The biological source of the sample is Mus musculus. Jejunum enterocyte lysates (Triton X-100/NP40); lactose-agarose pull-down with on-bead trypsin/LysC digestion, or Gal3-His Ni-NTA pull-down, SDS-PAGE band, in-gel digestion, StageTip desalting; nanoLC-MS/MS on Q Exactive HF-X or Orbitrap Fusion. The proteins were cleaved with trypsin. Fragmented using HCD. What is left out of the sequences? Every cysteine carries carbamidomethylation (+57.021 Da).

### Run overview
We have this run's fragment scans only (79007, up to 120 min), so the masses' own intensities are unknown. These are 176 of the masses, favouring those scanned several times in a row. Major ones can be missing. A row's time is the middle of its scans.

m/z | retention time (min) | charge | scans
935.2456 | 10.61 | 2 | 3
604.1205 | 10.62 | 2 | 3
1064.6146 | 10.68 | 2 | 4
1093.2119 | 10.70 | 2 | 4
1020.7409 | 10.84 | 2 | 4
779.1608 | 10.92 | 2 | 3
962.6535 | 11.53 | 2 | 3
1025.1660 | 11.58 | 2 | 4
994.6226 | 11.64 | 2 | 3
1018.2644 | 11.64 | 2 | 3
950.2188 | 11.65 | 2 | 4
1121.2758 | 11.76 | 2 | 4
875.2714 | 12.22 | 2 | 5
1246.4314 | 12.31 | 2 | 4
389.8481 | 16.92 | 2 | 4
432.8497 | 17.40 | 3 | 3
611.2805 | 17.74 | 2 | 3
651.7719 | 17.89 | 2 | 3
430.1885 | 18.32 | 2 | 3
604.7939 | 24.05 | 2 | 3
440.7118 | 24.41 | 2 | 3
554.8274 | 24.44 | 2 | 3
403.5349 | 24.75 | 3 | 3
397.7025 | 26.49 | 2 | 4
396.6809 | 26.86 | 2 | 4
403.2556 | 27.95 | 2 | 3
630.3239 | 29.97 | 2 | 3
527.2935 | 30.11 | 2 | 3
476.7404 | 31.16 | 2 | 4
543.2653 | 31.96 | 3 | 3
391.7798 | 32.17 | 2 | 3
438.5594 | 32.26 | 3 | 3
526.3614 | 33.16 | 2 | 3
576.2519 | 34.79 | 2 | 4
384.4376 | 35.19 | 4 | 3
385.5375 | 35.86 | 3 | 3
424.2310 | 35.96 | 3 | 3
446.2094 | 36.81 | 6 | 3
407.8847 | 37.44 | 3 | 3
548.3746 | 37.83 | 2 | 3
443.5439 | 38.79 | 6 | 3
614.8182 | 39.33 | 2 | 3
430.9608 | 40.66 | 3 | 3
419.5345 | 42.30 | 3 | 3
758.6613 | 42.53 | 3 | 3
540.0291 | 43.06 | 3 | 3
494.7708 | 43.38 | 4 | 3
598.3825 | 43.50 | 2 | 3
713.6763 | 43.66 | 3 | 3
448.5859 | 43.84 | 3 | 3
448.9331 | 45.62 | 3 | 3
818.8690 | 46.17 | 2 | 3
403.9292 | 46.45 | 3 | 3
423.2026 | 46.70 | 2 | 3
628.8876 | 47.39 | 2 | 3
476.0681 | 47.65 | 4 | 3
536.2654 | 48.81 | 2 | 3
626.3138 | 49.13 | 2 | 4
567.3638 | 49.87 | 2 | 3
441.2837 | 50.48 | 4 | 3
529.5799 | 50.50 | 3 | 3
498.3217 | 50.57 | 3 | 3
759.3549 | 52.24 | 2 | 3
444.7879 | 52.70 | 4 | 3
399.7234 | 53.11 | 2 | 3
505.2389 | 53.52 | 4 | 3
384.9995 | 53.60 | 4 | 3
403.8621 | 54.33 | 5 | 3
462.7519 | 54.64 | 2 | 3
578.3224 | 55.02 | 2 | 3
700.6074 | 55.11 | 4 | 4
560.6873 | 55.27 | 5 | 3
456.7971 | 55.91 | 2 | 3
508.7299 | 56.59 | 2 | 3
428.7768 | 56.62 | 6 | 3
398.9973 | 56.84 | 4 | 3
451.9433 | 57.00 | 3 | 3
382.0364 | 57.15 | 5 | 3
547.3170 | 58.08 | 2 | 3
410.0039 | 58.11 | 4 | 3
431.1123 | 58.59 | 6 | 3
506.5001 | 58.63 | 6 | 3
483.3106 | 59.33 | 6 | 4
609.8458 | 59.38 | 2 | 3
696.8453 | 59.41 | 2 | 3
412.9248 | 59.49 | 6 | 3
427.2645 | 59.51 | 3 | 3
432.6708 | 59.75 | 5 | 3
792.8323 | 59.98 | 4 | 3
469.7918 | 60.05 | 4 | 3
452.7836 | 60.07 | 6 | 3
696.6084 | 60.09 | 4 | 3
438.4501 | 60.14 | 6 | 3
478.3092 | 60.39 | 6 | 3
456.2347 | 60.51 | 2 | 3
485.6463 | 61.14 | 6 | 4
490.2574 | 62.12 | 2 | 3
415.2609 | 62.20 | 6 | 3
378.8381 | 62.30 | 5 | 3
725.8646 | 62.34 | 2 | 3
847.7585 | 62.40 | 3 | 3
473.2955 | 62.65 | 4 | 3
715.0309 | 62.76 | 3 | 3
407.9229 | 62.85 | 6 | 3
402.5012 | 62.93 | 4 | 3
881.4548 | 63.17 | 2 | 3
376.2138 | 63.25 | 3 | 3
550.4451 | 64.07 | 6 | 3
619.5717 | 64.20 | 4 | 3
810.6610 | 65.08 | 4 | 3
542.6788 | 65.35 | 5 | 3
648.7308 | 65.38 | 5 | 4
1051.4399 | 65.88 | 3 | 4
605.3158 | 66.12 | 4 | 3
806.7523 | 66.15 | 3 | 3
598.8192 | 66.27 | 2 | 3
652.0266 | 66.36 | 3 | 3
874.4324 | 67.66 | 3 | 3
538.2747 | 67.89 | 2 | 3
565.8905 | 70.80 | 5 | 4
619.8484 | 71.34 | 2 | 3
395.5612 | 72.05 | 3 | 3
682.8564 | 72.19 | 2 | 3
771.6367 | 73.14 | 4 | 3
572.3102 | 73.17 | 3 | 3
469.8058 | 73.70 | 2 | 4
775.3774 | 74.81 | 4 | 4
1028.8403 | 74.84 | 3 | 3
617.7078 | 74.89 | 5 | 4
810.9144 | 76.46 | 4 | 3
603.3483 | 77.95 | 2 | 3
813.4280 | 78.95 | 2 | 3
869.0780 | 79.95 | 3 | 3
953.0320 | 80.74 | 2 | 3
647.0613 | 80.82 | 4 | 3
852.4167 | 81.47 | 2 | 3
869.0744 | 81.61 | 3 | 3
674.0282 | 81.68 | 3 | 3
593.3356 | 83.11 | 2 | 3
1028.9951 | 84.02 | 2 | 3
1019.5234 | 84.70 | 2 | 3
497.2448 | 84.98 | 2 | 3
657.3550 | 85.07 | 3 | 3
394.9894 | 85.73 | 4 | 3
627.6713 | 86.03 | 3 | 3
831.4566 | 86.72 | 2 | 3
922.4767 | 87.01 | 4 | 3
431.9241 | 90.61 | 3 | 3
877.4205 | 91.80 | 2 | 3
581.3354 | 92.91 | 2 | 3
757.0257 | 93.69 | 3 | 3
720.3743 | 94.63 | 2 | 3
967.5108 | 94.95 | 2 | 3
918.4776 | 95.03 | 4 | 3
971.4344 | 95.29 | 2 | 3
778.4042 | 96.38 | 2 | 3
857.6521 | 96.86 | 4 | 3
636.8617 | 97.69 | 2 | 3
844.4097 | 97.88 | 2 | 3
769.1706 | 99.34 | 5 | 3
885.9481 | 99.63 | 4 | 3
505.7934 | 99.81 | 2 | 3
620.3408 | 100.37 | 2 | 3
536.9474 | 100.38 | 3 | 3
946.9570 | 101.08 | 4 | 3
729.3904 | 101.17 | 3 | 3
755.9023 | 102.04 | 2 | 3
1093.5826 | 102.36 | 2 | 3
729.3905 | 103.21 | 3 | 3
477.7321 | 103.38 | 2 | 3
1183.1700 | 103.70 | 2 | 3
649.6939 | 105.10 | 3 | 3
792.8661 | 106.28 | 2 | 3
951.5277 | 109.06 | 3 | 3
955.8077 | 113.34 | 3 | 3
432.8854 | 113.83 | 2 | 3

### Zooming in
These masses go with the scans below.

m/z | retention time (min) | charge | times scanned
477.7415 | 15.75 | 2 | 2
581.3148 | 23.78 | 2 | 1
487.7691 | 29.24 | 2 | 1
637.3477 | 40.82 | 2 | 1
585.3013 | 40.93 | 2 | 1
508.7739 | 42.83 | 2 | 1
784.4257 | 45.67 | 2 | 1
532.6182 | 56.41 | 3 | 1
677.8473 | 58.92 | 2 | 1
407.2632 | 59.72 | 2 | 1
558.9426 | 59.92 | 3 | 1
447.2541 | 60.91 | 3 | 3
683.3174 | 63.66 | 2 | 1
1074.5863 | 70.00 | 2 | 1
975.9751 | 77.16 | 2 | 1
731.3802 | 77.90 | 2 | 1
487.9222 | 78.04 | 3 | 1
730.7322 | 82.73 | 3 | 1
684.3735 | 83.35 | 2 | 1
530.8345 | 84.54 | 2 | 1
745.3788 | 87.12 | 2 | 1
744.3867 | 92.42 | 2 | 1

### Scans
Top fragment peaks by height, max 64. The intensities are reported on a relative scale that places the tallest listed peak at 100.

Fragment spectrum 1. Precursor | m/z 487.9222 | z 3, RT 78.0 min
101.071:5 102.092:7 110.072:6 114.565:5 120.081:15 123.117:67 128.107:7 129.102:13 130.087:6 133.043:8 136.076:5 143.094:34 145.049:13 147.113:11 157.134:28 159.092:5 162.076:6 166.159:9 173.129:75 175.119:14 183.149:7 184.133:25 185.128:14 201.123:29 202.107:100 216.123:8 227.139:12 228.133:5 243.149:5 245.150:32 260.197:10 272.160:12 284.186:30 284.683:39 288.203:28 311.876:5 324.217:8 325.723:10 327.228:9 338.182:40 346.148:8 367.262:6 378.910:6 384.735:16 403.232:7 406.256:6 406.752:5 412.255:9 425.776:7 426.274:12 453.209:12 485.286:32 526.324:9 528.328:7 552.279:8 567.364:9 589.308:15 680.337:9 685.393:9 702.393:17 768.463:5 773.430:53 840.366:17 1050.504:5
Assignments: 101.071: Q immonium | 133.043: C(cam) immonium | 136.076: Y immonium | 157.134: a2 | 175.119: y1 | 185.128: b2 | 338.182: y2 | 412.255: b4 | 453.209: y3 | 552.279: y4 | 680.337: y5 | 840.366: y6 | 1050.504: y8
Peptide call: AILNPLCQVDYR, 99%

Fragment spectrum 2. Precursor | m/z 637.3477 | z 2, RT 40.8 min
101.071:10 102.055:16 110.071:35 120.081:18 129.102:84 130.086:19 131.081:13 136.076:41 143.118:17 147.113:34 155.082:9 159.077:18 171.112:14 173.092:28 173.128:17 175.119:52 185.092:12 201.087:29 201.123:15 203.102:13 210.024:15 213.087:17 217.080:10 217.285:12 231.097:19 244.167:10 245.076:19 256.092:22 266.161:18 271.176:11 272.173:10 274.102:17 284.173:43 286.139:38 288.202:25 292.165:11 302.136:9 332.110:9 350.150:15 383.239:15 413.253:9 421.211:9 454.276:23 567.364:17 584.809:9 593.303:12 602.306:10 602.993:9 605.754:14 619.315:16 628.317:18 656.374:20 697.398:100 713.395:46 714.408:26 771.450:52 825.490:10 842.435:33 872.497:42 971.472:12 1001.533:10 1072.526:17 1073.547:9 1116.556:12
Assignments: 101.071: Q immonium | 136.076: Y immonium | 143.118: a2 | 171.112: b2 | 175.119: y1 | 272.173: y2 | 286.139: b3 | 292.165: y5-NH3++ | 413.253: y7++ | 697.398: y6 | 825.490: y7
Peptide call: GLDYKPIQSPR, 70%

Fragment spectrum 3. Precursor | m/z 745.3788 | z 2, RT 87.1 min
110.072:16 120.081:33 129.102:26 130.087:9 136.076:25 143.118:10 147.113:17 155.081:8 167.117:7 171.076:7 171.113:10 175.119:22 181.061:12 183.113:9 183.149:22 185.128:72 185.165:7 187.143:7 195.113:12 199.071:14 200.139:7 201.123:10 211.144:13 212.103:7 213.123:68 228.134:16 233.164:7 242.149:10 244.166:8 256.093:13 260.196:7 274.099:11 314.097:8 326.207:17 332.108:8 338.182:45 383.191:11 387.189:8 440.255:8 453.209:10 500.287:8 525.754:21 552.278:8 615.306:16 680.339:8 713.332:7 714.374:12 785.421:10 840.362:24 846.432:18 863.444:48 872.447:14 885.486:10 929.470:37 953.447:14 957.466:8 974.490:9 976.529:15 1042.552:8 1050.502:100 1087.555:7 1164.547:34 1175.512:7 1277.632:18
Relative to scan 1, the neutral mass is about 28.00 Da heavier. Recurring here: that scan's y1, y2, y3, y4, y5, y6 and y8. Shifted by that mass: that scan's b2 to 213.123, b4 to 440.255.
Assignments: 136.076: Y immonium | 175.119: y1 | 183.149: internal PL-CO | 185.128: a2 | 195.113: b2-H2O | 200.139: internal LN-CO | 211.144: internal PL | 212.103: internal NP | 213.123: b2 | 228.134: internal LN | 326.207: b3 | 338.182: y2 | 440.255: b4 | 453.209: y3 | 525.754: y8++ | 552.278: y4 | 680.339: y5 | 713.332: internal PLCQVD | 840.362: y6 | 953.447: y7 | 1050.502: y8 | 1164.547: y9 | 1277.632: y10
Peptide call: (fo)-AILNPLCQVDYR, 80%

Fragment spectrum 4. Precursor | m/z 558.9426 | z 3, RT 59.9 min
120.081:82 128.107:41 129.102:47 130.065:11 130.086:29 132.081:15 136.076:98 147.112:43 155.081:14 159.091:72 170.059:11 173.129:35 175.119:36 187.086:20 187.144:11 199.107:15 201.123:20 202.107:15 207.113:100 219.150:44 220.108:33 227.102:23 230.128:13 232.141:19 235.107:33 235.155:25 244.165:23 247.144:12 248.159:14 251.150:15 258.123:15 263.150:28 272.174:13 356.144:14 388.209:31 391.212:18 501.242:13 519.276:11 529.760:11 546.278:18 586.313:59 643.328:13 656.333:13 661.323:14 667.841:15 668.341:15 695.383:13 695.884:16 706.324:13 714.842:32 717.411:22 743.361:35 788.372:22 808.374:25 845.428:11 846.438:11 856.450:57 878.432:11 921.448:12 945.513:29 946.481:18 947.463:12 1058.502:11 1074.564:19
Assignments: 120.081: F immonium | 175.119: y1 | 219.150: a2 | 247.144: b2 | 529.760: y8++ | 546.278: y4 | 706.324: y12-NH3++ | 714.842: y12++ | 788.372: y13++ | 808.374: y6 | 921.448: y7 | 1058.502: y8
Peptide call: VFANGQHLFDFSHR, 99%
Probable co-eluting peptide: LHHVSSLAWLDEHTLVTTSHDASVK [z=5] - 147.112: y1 | 251.150: b2 | 388.209: b3 | 519.276: y5 | 656.333: y6 | 743.361: y7

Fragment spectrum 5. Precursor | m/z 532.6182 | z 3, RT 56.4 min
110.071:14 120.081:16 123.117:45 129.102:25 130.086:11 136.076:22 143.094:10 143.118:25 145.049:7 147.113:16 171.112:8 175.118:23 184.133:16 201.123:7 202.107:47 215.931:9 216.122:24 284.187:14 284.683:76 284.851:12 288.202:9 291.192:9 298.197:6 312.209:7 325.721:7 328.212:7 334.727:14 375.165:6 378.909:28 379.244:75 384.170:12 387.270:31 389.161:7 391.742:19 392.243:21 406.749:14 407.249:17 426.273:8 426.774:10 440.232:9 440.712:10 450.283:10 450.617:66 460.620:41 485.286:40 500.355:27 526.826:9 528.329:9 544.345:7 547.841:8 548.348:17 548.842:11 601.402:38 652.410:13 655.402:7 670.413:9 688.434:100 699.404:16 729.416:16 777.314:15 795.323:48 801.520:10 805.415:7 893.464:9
Assignments: 110.071: H immonium | 175.118: y1 | 288.202: y2 | 387.270: y3 | 389.161: b7-H2O++ | 500.355: y4 | 601.402: y5 | 688.434: y6 | 777.314: b7-H2O | 795.323: b7 | 801.520: y7
Peptide call: (fo)-HEKEDGAISTIVLR, 75%

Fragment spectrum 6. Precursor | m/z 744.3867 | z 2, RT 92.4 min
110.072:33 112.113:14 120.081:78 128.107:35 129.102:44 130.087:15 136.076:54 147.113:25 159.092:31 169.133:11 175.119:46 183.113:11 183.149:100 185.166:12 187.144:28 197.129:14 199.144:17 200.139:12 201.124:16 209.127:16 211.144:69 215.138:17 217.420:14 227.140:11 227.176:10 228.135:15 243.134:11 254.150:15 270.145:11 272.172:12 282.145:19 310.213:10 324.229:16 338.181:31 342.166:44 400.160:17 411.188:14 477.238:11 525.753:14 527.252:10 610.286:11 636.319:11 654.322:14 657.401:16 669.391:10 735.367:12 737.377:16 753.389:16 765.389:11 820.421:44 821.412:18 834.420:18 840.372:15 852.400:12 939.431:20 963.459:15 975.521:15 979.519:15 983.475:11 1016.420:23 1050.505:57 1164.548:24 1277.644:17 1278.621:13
Relative to scan 1, this peptide measures about 26.01 Da heavier. Recurring here: scan 1's y1, y2, y6 and y8. Moved by the same mass: scan 1's b2 to 211.144.
Assignments: 136.076: Y immonium | 175.119: y1 | 183.149: a2 | 211.144: b2 | 324.229: b3 | 338.181: y2 | 477.238: y7++ | 525.753: y8++ | 840.372: y6 | 1050.505: y8 | 1164.548: y9 | 1277.644: y10
Peptide call: (+26)-AILNPLCQVDYR, 75%

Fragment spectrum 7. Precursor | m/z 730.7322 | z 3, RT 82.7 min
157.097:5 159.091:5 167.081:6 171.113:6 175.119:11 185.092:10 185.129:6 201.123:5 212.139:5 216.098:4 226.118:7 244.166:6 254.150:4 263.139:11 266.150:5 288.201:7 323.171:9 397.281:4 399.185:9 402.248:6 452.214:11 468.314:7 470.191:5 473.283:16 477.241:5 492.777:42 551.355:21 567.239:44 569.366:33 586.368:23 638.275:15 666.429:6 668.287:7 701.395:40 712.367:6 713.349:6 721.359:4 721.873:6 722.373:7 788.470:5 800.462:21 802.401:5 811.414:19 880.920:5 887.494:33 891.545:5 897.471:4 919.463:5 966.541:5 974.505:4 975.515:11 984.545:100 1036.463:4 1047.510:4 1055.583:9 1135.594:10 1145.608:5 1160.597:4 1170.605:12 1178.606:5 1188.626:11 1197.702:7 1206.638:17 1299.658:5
Assignments: 157.097: internal PS-CO | 167.081: internal PS-H2O | 171.113: b1 | 175.119: y1 | 185.092: internal PS | 185.129: internal LA | 226.118: internal PQ | 288.201: y2 | 323.171: internal PPQ | 397.281: b3 | 399.185: internal PSVD | 402.248: y3 | 452.214: internal PPQE | 468.314: b4 | 470.191: internal PQED | 473.283: y4 | 492.777: y9++ | 551.355: b5-H2O | 567.239: internal PPQED | 569.366: b5 | 586.368: y5 | 638.275: internal PPQEDA | 701.395: y6 | 800.462: y7 | 802.401: y15-H2O++ | 811.414: y15++ | 887.494: y8 | 966.541: y9-H2O | 984.545: y9 | 1055.583: y10 | 1135.594: b10 | 1170.605: y11 | 1188.626: b11-H2O | 1206.638: b11 | 1299.658: y12
Peptide call: (ac)-KILATPPQEDAPSVDIANIR, 90%

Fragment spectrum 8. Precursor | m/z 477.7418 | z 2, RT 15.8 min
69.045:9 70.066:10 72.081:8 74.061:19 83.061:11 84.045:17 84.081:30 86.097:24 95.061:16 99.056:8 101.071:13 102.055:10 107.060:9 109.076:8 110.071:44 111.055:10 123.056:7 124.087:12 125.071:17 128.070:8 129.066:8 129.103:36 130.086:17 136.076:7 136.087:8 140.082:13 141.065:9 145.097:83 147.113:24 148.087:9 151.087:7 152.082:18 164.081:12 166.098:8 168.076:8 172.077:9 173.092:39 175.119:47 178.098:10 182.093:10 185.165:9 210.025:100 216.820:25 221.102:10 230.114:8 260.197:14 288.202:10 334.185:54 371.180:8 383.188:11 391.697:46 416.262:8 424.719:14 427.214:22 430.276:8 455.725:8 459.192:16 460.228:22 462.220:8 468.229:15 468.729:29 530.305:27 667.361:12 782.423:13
Assignments: 74.061: a1 | 84.045: Q-NH3 immonium | 86.097: L/I immonium | 101.071: Q immonium | 110.071: H immonium | 145.097: a2 | 173.092: b2 | 175.119: y1 | 288.202: y2 | 334.185: y5++ | 383.188: y6-NH3++ | 391.697: y6++ | 416.262: y3 | 427.214: y7++ | 530.305: y4 | 667.361: y5
Peptide call: TADHNQLR, 99%

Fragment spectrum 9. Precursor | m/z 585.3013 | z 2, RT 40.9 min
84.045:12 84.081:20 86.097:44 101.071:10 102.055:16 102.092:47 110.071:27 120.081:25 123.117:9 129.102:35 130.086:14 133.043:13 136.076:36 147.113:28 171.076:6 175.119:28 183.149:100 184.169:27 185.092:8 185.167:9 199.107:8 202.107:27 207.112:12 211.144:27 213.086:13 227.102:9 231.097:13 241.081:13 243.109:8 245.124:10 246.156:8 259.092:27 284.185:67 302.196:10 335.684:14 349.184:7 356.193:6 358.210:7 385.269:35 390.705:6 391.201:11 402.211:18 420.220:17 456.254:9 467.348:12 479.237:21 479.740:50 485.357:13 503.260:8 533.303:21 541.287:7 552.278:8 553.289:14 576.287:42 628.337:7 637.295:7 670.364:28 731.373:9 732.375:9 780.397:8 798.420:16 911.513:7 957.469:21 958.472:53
Assignments: 84.045: E-H2O immonium | 86.097: L/I immonium | 101.071: Q immonium | 102.055: a1 | 110.071: H immonium | 175.119: y1 | 231.097: a2 | 241.081: b2-H2O | 245.124: y2-NH3 | 259.092: b2 | 335.684: y6++ | 349.184: y3 | 390.705: y7-H2O++ | 391.201: y7-NH3++ | 402.211: y4-H2O | 420.220: y4 | 456.254: y8++ | 533.303: y5 | 576.287: precursor-H2O++ | 637.295: b5 | 670.364: y6 | 732.375: b6-H2O | 798.420: y7 | 911.513: y8
Peptide call: (ac)-SELQHLASSR, 85%

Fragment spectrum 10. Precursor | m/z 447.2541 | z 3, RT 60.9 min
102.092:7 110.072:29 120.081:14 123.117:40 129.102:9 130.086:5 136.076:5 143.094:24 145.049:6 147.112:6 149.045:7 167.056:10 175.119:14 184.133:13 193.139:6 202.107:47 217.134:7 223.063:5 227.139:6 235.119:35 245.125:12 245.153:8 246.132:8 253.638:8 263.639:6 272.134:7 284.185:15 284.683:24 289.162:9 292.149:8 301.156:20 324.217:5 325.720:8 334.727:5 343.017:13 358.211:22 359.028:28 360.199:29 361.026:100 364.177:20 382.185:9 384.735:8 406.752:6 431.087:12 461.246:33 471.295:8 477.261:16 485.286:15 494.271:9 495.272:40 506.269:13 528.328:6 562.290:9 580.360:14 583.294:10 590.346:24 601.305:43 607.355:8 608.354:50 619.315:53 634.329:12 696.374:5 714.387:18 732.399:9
Assignments: 110.072: H immonium | 120.081: F immonium | 175.119: y1 | 235.119: b2 | 272.134: y2-NH3 | 289.162: y2 | 301.156: y6-H2O++ | 358.211: internal PFL | 360.199: y3 | 364.177: b3-H2O | 382.185: b3 | 461.246: y4 | 471.295: internal PFLL | 477.261: b4-H2O | 495.272: b4 | 562.290: y5 | 580.360: a5 | 590.346: b5-H2O | 601.305: y6-H2O | 608.354: b5 | 619.315: y6 | 714.387: y7-H2O | 732.399: y7
Peptide call: HPFLLLGTTANR, 99%

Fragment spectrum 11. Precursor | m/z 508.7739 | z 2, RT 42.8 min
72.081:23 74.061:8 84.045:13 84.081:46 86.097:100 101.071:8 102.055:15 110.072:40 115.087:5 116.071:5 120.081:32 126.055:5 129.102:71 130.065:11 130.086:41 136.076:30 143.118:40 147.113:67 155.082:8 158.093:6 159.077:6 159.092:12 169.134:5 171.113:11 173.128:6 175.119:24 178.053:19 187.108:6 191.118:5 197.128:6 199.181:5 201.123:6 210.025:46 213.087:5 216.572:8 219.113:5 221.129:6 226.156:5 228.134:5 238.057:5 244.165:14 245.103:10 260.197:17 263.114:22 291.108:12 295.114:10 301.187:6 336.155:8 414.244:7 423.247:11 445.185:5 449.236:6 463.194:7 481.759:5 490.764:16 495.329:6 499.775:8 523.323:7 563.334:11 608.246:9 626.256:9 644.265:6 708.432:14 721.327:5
Assignments: 74.061: T immonium | 84.045: E-H2O immonium | 84.081: K-NH3 immonium | 86.097: L/I immonium | 102.055: E immonium | 110.072: H immonium | 129.102: y1-H2O | 130.086: y1-NH3 | 136.076: Y immonium | 147.113: y1 | 260.197: y2 | 291.108: b2-H2O | 336.155: internal TAY | 414.244: y7-H2O++ | 423.247: y7++ | 449.236: internal TAYL | 463.194: b4-H2O | 626.256: b5-H2O | 644.265: b5 | 708.432: y6
Peptide call: (ac)-EHTAYLIK, 70%

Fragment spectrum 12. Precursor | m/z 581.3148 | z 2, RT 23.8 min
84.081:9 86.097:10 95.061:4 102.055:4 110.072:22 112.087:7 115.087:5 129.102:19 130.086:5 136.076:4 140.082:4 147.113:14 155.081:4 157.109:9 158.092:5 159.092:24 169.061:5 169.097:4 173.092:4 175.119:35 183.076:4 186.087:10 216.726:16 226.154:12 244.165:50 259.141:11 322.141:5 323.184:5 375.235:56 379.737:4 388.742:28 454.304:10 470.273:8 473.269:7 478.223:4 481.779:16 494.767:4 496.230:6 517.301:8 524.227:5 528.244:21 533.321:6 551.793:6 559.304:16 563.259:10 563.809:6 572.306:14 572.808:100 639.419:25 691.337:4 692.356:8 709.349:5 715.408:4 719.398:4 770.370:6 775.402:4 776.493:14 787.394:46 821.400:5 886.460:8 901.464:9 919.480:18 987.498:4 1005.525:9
Assignments: 86.097: L/I immonium | 102.055: E immonium | 112.087: R-NH3 immonium | 157.109: y1-H2O | 158.092: y1-NH3 | 175.119: y1 | 259.141: y2-NH3 | 375.235: y3 | 470.273: b4 | 572.306: precursor-H2O++ | 572.808: precursor-NH3++ | 692.356: y6 | 770.370: b7-NH3 | 787.394: b7 | 821.400: y7 | 886.460: b8 | 1005.525: y9
Peptide call: RAIETTDVTR, 99%
Probable co-eluting peptide: EAWHGKPLPK [z=2] - 147.113: y1 | 244.165: y2 | 454.304: y4 | 524.227: b4 | 639.419: y6 | 919.480: b8

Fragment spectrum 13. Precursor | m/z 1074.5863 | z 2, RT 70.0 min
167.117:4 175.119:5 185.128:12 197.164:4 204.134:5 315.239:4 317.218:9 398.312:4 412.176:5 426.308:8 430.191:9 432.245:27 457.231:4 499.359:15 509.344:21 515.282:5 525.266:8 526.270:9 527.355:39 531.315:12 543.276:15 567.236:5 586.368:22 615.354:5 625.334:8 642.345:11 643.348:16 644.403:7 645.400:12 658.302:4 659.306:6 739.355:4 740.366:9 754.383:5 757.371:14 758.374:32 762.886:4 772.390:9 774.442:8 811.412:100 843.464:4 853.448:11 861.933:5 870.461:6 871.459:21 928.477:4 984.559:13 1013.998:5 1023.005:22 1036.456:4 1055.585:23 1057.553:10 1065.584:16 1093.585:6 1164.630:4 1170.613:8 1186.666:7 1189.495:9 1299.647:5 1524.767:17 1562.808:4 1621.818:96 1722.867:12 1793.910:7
Compared with scan 7, this peptide measures about 42.02 Da lighter. Shared peaks include that scan's y1, y5, y10, y11, y12 and y15++. Shifted by that mass: scan 7's b4 to 426.308, b5 to 527.355, b10 to 1093.585, b11 to 1164.630.
Assignments: 175.119: y1 | 185.128: internal LA | 398.312: a4 | 426.308: b4 | 499.359: a5 | 509.344: b5-H2O | 527.355: b5 | 586.368: y5 | 762.886: y14++ | 811.412: y15++ | 861.933: y16++ | 870.461: y8-NH3 | 1055.585: y10 | 1065.584: precursor-H2O++ | 1093.585: b10 | 1164.630: b11 | 1170.613: y11 | 1299.647: y12 | 1524.767: y14 | 1562.808: b15 | 1621.818: y15 | 1722.867: y16 | 1793.910: y17
Peptide call: KILATPPQEDAPSVDIANIR, 99%

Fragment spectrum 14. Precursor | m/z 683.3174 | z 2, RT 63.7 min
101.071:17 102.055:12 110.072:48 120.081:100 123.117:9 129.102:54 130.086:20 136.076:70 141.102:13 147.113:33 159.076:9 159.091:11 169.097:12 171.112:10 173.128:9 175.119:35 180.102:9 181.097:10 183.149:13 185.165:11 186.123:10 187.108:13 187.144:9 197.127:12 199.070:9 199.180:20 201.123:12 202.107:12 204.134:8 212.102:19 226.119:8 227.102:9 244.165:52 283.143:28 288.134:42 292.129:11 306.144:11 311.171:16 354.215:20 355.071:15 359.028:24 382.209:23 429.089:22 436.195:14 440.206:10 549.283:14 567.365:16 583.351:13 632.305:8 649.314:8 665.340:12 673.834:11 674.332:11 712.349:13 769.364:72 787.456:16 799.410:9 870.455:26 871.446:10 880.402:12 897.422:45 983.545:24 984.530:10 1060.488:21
Assignments: 101.071: Q immonium | 120.081: F immonium | 136.076: Y immonium | 159.076: b2 | 175.119: y1 | 288.134: b3-H2O | 306.144: b3 | 436.195: y3 | 440.206: y7-H2O++ | 549.283: y4 | 712.349: y5 | 769.364: y6 | 880.402: y7-NH3 | 897.422: y7 | 1060.488: y8
Peptide call: GTFYQGYLCTR, 99%

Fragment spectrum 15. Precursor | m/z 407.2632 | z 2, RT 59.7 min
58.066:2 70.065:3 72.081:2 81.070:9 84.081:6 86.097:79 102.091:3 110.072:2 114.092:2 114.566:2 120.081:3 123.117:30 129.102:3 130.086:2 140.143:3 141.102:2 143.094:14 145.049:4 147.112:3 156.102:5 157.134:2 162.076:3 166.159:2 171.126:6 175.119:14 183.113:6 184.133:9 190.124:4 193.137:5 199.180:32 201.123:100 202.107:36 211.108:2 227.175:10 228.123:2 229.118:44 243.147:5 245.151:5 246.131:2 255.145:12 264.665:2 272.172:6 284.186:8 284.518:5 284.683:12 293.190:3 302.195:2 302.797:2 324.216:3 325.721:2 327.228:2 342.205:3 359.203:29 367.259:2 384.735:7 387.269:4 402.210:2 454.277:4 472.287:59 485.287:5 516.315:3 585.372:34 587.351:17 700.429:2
Assignments: 72.081: V immonium | 86.097: L/I immonium | 175.119: y1 | 199.180: a2 | 227.175: b2 | 342.205: y6-NH3++ | 387.269: y3 | 516.315: y4 | 587.351: y5 | 700.429: y6
Peptide call: LLAELVR, 45%

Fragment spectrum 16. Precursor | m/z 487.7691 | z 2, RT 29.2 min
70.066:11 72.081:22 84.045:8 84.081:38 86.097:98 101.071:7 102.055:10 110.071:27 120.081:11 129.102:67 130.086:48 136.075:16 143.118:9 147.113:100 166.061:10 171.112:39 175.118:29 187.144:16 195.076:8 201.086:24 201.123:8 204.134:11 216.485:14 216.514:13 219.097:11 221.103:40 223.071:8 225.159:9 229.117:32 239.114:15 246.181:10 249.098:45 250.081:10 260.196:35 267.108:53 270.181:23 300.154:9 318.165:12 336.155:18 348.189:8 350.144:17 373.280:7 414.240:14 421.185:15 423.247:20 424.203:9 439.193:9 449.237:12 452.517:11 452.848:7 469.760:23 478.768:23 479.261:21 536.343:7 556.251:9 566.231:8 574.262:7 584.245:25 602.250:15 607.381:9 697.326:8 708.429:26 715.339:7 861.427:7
Assignments: 84.045: E-H2O immonium | 84.081: K-NH3 immonium | 86.097: L/I immonium | 102.055: a1 | 110.071: H immonium | 129.102: y1-H2O | 130.086: y1-NH3 | 136.075: Y immonium | 147.113: y1 | 239.114: a2 | 249.098: b2-H2O | 260.196: y2 | 267.108: b2 | 336.155: internal TAY | 348.189: internal AYL | 350.144: b3-H2O | 373.280: y3 | 414.240: y7-H2O++ | 421.185: b4-H2O | 423.247: y7++ | 439.193: b4 | 449.237: internal TAYL | 478.768: precursor-H2O++ | 536.343: y4 | 574.262: a5 | 584.245: b5-H2O | 602.250: b5 | 607.381: y5 | 697.326: b6-H2O | 708.429: y6 | 715.339: b6
Peptide call: EHTAYLIK, 99%

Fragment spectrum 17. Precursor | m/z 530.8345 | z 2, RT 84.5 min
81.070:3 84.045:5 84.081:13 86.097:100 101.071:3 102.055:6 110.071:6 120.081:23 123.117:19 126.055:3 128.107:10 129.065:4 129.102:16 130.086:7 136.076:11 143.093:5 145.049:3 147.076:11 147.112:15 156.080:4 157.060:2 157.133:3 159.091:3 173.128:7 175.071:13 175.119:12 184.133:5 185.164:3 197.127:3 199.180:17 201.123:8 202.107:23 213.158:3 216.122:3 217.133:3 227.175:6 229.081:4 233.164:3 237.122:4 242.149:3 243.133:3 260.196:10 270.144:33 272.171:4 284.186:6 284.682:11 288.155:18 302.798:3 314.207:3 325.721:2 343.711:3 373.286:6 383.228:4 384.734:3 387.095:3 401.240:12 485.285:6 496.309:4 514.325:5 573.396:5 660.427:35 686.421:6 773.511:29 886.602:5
Assignments: 84.081: K-NH3 immonium | 86.097: L/I immonium | 129.102: y1-H2O | 130.086: y1-NH3 | 147.076: a2 | 147.112: y1 | 157.060: b2-H2O | 173.128: internal SI-CO | 175.071: b2 | 199.180: internal II-CO | 201.123: internal SI | 227.175: internal II | 260.196: y2 | 270.144: b3-H2O | 288.155: b3 | 314.207: internal SII | 383.228: b4-H2O | 401.240: b4 | 573.396: y5 | 660.427: y6 | 773.511: y7 | 886.602: y8
Peptide call: SSIISSILLK, 99%

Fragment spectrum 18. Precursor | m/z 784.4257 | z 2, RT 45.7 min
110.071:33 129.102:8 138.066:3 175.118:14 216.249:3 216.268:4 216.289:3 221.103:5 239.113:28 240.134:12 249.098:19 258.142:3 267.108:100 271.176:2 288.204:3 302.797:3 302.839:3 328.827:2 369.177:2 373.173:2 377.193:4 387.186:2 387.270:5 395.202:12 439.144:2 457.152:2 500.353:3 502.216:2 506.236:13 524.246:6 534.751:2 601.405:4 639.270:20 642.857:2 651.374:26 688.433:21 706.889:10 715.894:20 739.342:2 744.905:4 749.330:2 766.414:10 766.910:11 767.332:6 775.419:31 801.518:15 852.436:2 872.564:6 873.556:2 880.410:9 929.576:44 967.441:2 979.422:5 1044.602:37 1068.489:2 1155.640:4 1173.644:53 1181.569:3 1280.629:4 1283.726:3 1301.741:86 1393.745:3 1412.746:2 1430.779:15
Assignments: 110.071: H immonium | 175.118: y1 | 239.113: a2 | 240.134: internal EK-H2O | 249.098: b2-H2O | 258.142: internal EK | 267.108: b2 | 271.176: y2-NH3 | 288.204: y2 | 369.177: internal EKE-H2O | 373.173: internal KED | 377.193: b3-H2O | 387.186: internal EKE | 387.270: y3 | 395.202: b3 | 500.353: y4 | 502.216: internal EKED | 506.236: b4-H2O | 524.246: b4 | 534.751: b10++ | 601.405: y5 | 639.270: b5 | 642.857: y12-NH3++ | 651.374: y12++ | 688.433: y6 | 706.889: y13-H2O++ | 715.894: y13++ | 767.332: b7 | 775.419: precursor-H2O++ | 801.518: y7 | 872.564: y8 | 880.410: b8 | 929.576: y9 | 967.441: b9 | 1044.602: y10 | 1068.489: b10 | 1155.640: y11-H2O | 1173.644: y11 | 1181.569: b11 | 1280.629: b12 | 1283.726: y12-H2O | 1301.741: y12 | 1393.745: b13 | 1430.779: y13
Peptide call: HEKEDGAISTIVLR, 99%

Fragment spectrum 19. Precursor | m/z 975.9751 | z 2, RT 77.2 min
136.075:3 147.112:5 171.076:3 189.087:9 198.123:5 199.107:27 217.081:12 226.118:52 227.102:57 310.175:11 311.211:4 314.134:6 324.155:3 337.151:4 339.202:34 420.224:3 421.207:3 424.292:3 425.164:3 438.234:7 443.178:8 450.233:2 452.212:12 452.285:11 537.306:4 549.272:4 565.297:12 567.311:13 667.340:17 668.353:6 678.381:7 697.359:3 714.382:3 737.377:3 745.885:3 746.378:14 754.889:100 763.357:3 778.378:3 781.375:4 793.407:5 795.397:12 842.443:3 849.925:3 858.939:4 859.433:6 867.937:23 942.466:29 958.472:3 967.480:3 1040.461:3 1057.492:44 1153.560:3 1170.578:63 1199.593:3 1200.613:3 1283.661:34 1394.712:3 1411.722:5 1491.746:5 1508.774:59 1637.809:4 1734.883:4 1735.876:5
Assignments: 136.075: Y immonium | 147.112: y1 | 189.087: a2 | 198.123: internal PQ-CO | 199.107: internal EP-CO | 217.081: b2 | 226.118: internal PQ | 227.102: internal EP | 310.175: y2 | 314.134: b3 | 324.155: internal PEP | 339.202: internal PQI | 420.224: y3-H2O | 421.207: y3-NH3 | 425.164: b4-H2O | 438.234: y3 | 443.178: b4 | 452.212: internal PEPQ | 452.285: internal PQIL | 565.297: internal PEPQI | 567.311: internal PQILD | 667.340: y5 | 678.381: internal PEPQIL | 697.359: y11-H2O++ | 714.382: internal PQILDF | 745.885: y12-H2O++ | 746.378: y12-NH3++ | 754.889: y12++ | 763.357: b7-H2O | 778.378: y6-NH3 | 781.375: b7 | 795.397: y6 | 858.939: y14-H2O++ | 867.937: y14++ | 942.466: y7 | 1040.461: y8-NH3 | 1057.492: y8 | 1153.560: y9-NH3 | 1170.578: y9 | 1283.661: y10 | 1411.722: y11 | 1491.746: y12-NH3 | 1508.774: y12 | 1637.809: y13
Peptide call: SEPEPQILDFQTQQYK, 99%

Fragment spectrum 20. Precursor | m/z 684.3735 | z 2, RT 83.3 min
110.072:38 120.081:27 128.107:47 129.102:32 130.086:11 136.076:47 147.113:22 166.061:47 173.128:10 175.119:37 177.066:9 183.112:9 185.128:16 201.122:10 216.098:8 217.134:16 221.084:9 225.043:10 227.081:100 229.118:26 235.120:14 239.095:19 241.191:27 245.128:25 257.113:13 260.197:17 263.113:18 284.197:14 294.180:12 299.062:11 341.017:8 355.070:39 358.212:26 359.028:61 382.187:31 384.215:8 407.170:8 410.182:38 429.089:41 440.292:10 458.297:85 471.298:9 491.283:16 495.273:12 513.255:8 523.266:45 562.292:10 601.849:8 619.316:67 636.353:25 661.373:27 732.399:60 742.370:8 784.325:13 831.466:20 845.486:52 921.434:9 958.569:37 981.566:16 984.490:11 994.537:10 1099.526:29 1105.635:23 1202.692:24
Compared with scan 10, the neutral mass is about 27.99 Da heavier. Shared peaks include that scan's y1, y5, y6 and y7. Moved by the same mass: that scan's b2 to 263.113, b3 to 410.182, b4 to 523.266, b5 to 636.353.
Assignments: 110.072: H immonium | 120.081: F immonium | 166.061: b1 | 175.119: y1 | 235.120: a2 | 263.113: b2 | 284.197: internal LLG | 358.212: internal PFL | 382.187: a3 | 410.182: b3 | 471.298: internal PFLL | 495.273: a4 | 523.266: b4 | 562.292: y5 | 601.849: y11++ | 619.316: y6 | 636.353: b5 | 732.399: y7 | 845.486: y8 | 958.569: y9 | 1105.635: y10 | 1202.692: y11
Peptide call: (fo)-HPFLLLGTTANR, 90%

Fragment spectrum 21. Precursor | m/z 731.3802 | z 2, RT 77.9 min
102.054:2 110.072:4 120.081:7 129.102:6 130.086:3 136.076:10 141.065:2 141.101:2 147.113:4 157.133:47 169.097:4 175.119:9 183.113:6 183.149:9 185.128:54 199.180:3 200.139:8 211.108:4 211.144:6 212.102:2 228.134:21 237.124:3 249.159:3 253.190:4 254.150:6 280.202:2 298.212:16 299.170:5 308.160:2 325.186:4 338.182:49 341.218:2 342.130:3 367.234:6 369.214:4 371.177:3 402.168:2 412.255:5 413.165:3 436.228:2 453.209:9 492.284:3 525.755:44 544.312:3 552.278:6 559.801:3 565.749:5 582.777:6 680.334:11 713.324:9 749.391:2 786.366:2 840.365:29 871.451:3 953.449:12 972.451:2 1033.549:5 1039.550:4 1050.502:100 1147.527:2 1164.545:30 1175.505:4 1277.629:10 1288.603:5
The same neutral mass as scan 1, at another charge and at about the same time. Recurring here: that scan's b4, y1, y2, y3, y4, y5, y6 and y8.
Assignments: 136.076: Y immonium | 157.133: a2 | 175.119: y1 | 183.149: internal PL-CO | 185.128: b2 | 200.139: internal LN-CO | 211.144: internal PL | 212.102: internal NP | 228.134: internal LN | 280.202: b3-H2O | 298.212: b3 | 325.186: internal LNP | 338.182: y2 | 341.218: internal ILN | 371.177: internal PLC | 412.255: b4 | 453.209: y3 | 492.284: b5-NH3 | 525.755: y8++ | 552.278: y4 | 582.777: y9++ | 680.334: y5 | 713.324: internal PLCQVD | 840.365: y6 | 953.449: y7 | 1050.502: y8 | 1147.527: y9-NH3 | 1164.545: y9 | 1277.629: y10
Peptide call: AILNPLCQVDYR, 99%

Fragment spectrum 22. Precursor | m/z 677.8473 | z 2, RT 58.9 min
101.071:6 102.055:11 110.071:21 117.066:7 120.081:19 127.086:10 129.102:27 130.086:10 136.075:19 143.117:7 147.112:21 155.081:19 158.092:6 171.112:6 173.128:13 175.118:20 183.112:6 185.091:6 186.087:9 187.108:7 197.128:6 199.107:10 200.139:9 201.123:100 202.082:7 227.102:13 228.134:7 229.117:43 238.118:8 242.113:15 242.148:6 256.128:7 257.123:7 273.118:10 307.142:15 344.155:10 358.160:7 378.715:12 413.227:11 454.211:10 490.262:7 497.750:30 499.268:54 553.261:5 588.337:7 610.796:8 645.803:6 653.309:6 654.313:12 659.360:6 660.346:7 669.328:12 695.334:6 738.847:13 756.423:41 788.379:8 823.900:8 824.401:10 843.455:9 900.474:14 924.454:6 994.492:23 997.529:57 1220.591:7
Assignments: 102.055: E immonium | 127.086: internal PG-CO | 129.102: y1-H2O | 130.086: y1-NH3 | 143.117: internal GL-CO | 147.112: y1 | 155.081: internal PG | 171.112: internal GL | 185.091: internal SP | 199.107: internal EP-CO | 201.123: a2 | 227.102: internal EP | 229.117: b2 | 238.118: internal SPA-H2O | 242.113: internal PGS | 242.148: internal AGL | 256.128: internal SPA | 358.160: b3 | 378.715: y8++ | 413.227: y9-H2O++ | 490.262: y11-H2O++ | 499.268: y11++ | 588.337: y6 | 669.328: precursor-NH3++ | 756.423: y8 | 843.455: y9 | 900.474: y10 | 997.529: y11
Peptide call: DIEPGSPAEAAGLK, 99%

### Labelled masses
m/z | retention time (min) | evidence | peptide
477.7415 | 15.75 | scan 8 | TADHNQLR
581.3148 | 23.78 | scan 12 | RAIETTDVTR
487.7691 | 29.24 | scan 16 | EHTAYLIK
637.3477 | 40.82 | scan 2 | GLDYKPIQSPR (uncertain)
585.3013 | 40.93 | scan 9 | (ac)-SELQHLASSR
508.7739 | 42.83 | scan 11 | (ac)-EHTAYLIK (uncertain)
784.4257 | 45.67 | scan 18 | HEKEDGAISTIVLR
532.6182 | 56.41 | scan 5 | (fo)-HEKEDGAISTIVLR (uncertain)
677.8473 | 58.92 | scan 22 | DIEPGSPAEAAGLK
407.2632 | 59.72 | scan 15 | LLAELVR (only a guess)
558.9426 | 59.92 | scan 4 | VFANGQHLFDFSHR
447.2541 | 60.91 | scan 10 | HPFLLLGTTANR
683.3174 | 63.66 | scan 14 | GTFYQGYLCTR
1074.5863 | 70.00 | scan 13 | KILATPPQEDAPSVDIANIR
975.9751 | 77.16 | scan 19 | SEPEPQILDFQTQQYK
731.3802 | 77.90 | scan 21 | AILNPLCQVDYR
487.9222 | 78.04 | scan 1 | AILNPLCQVDYR
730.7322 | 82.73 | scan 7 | (ac)-KILATPPQEDAPSVDIANIR
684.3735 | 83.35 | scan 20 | (fo)-HPFLLLGTTANR
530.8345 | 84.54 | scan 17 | SSIISSILLK
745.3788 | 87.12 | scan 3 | (fo)-AILNPLCQVDYR (uncertain)
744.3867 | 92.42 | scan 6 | (+26)-AILNPLCQVDYR (uncertain)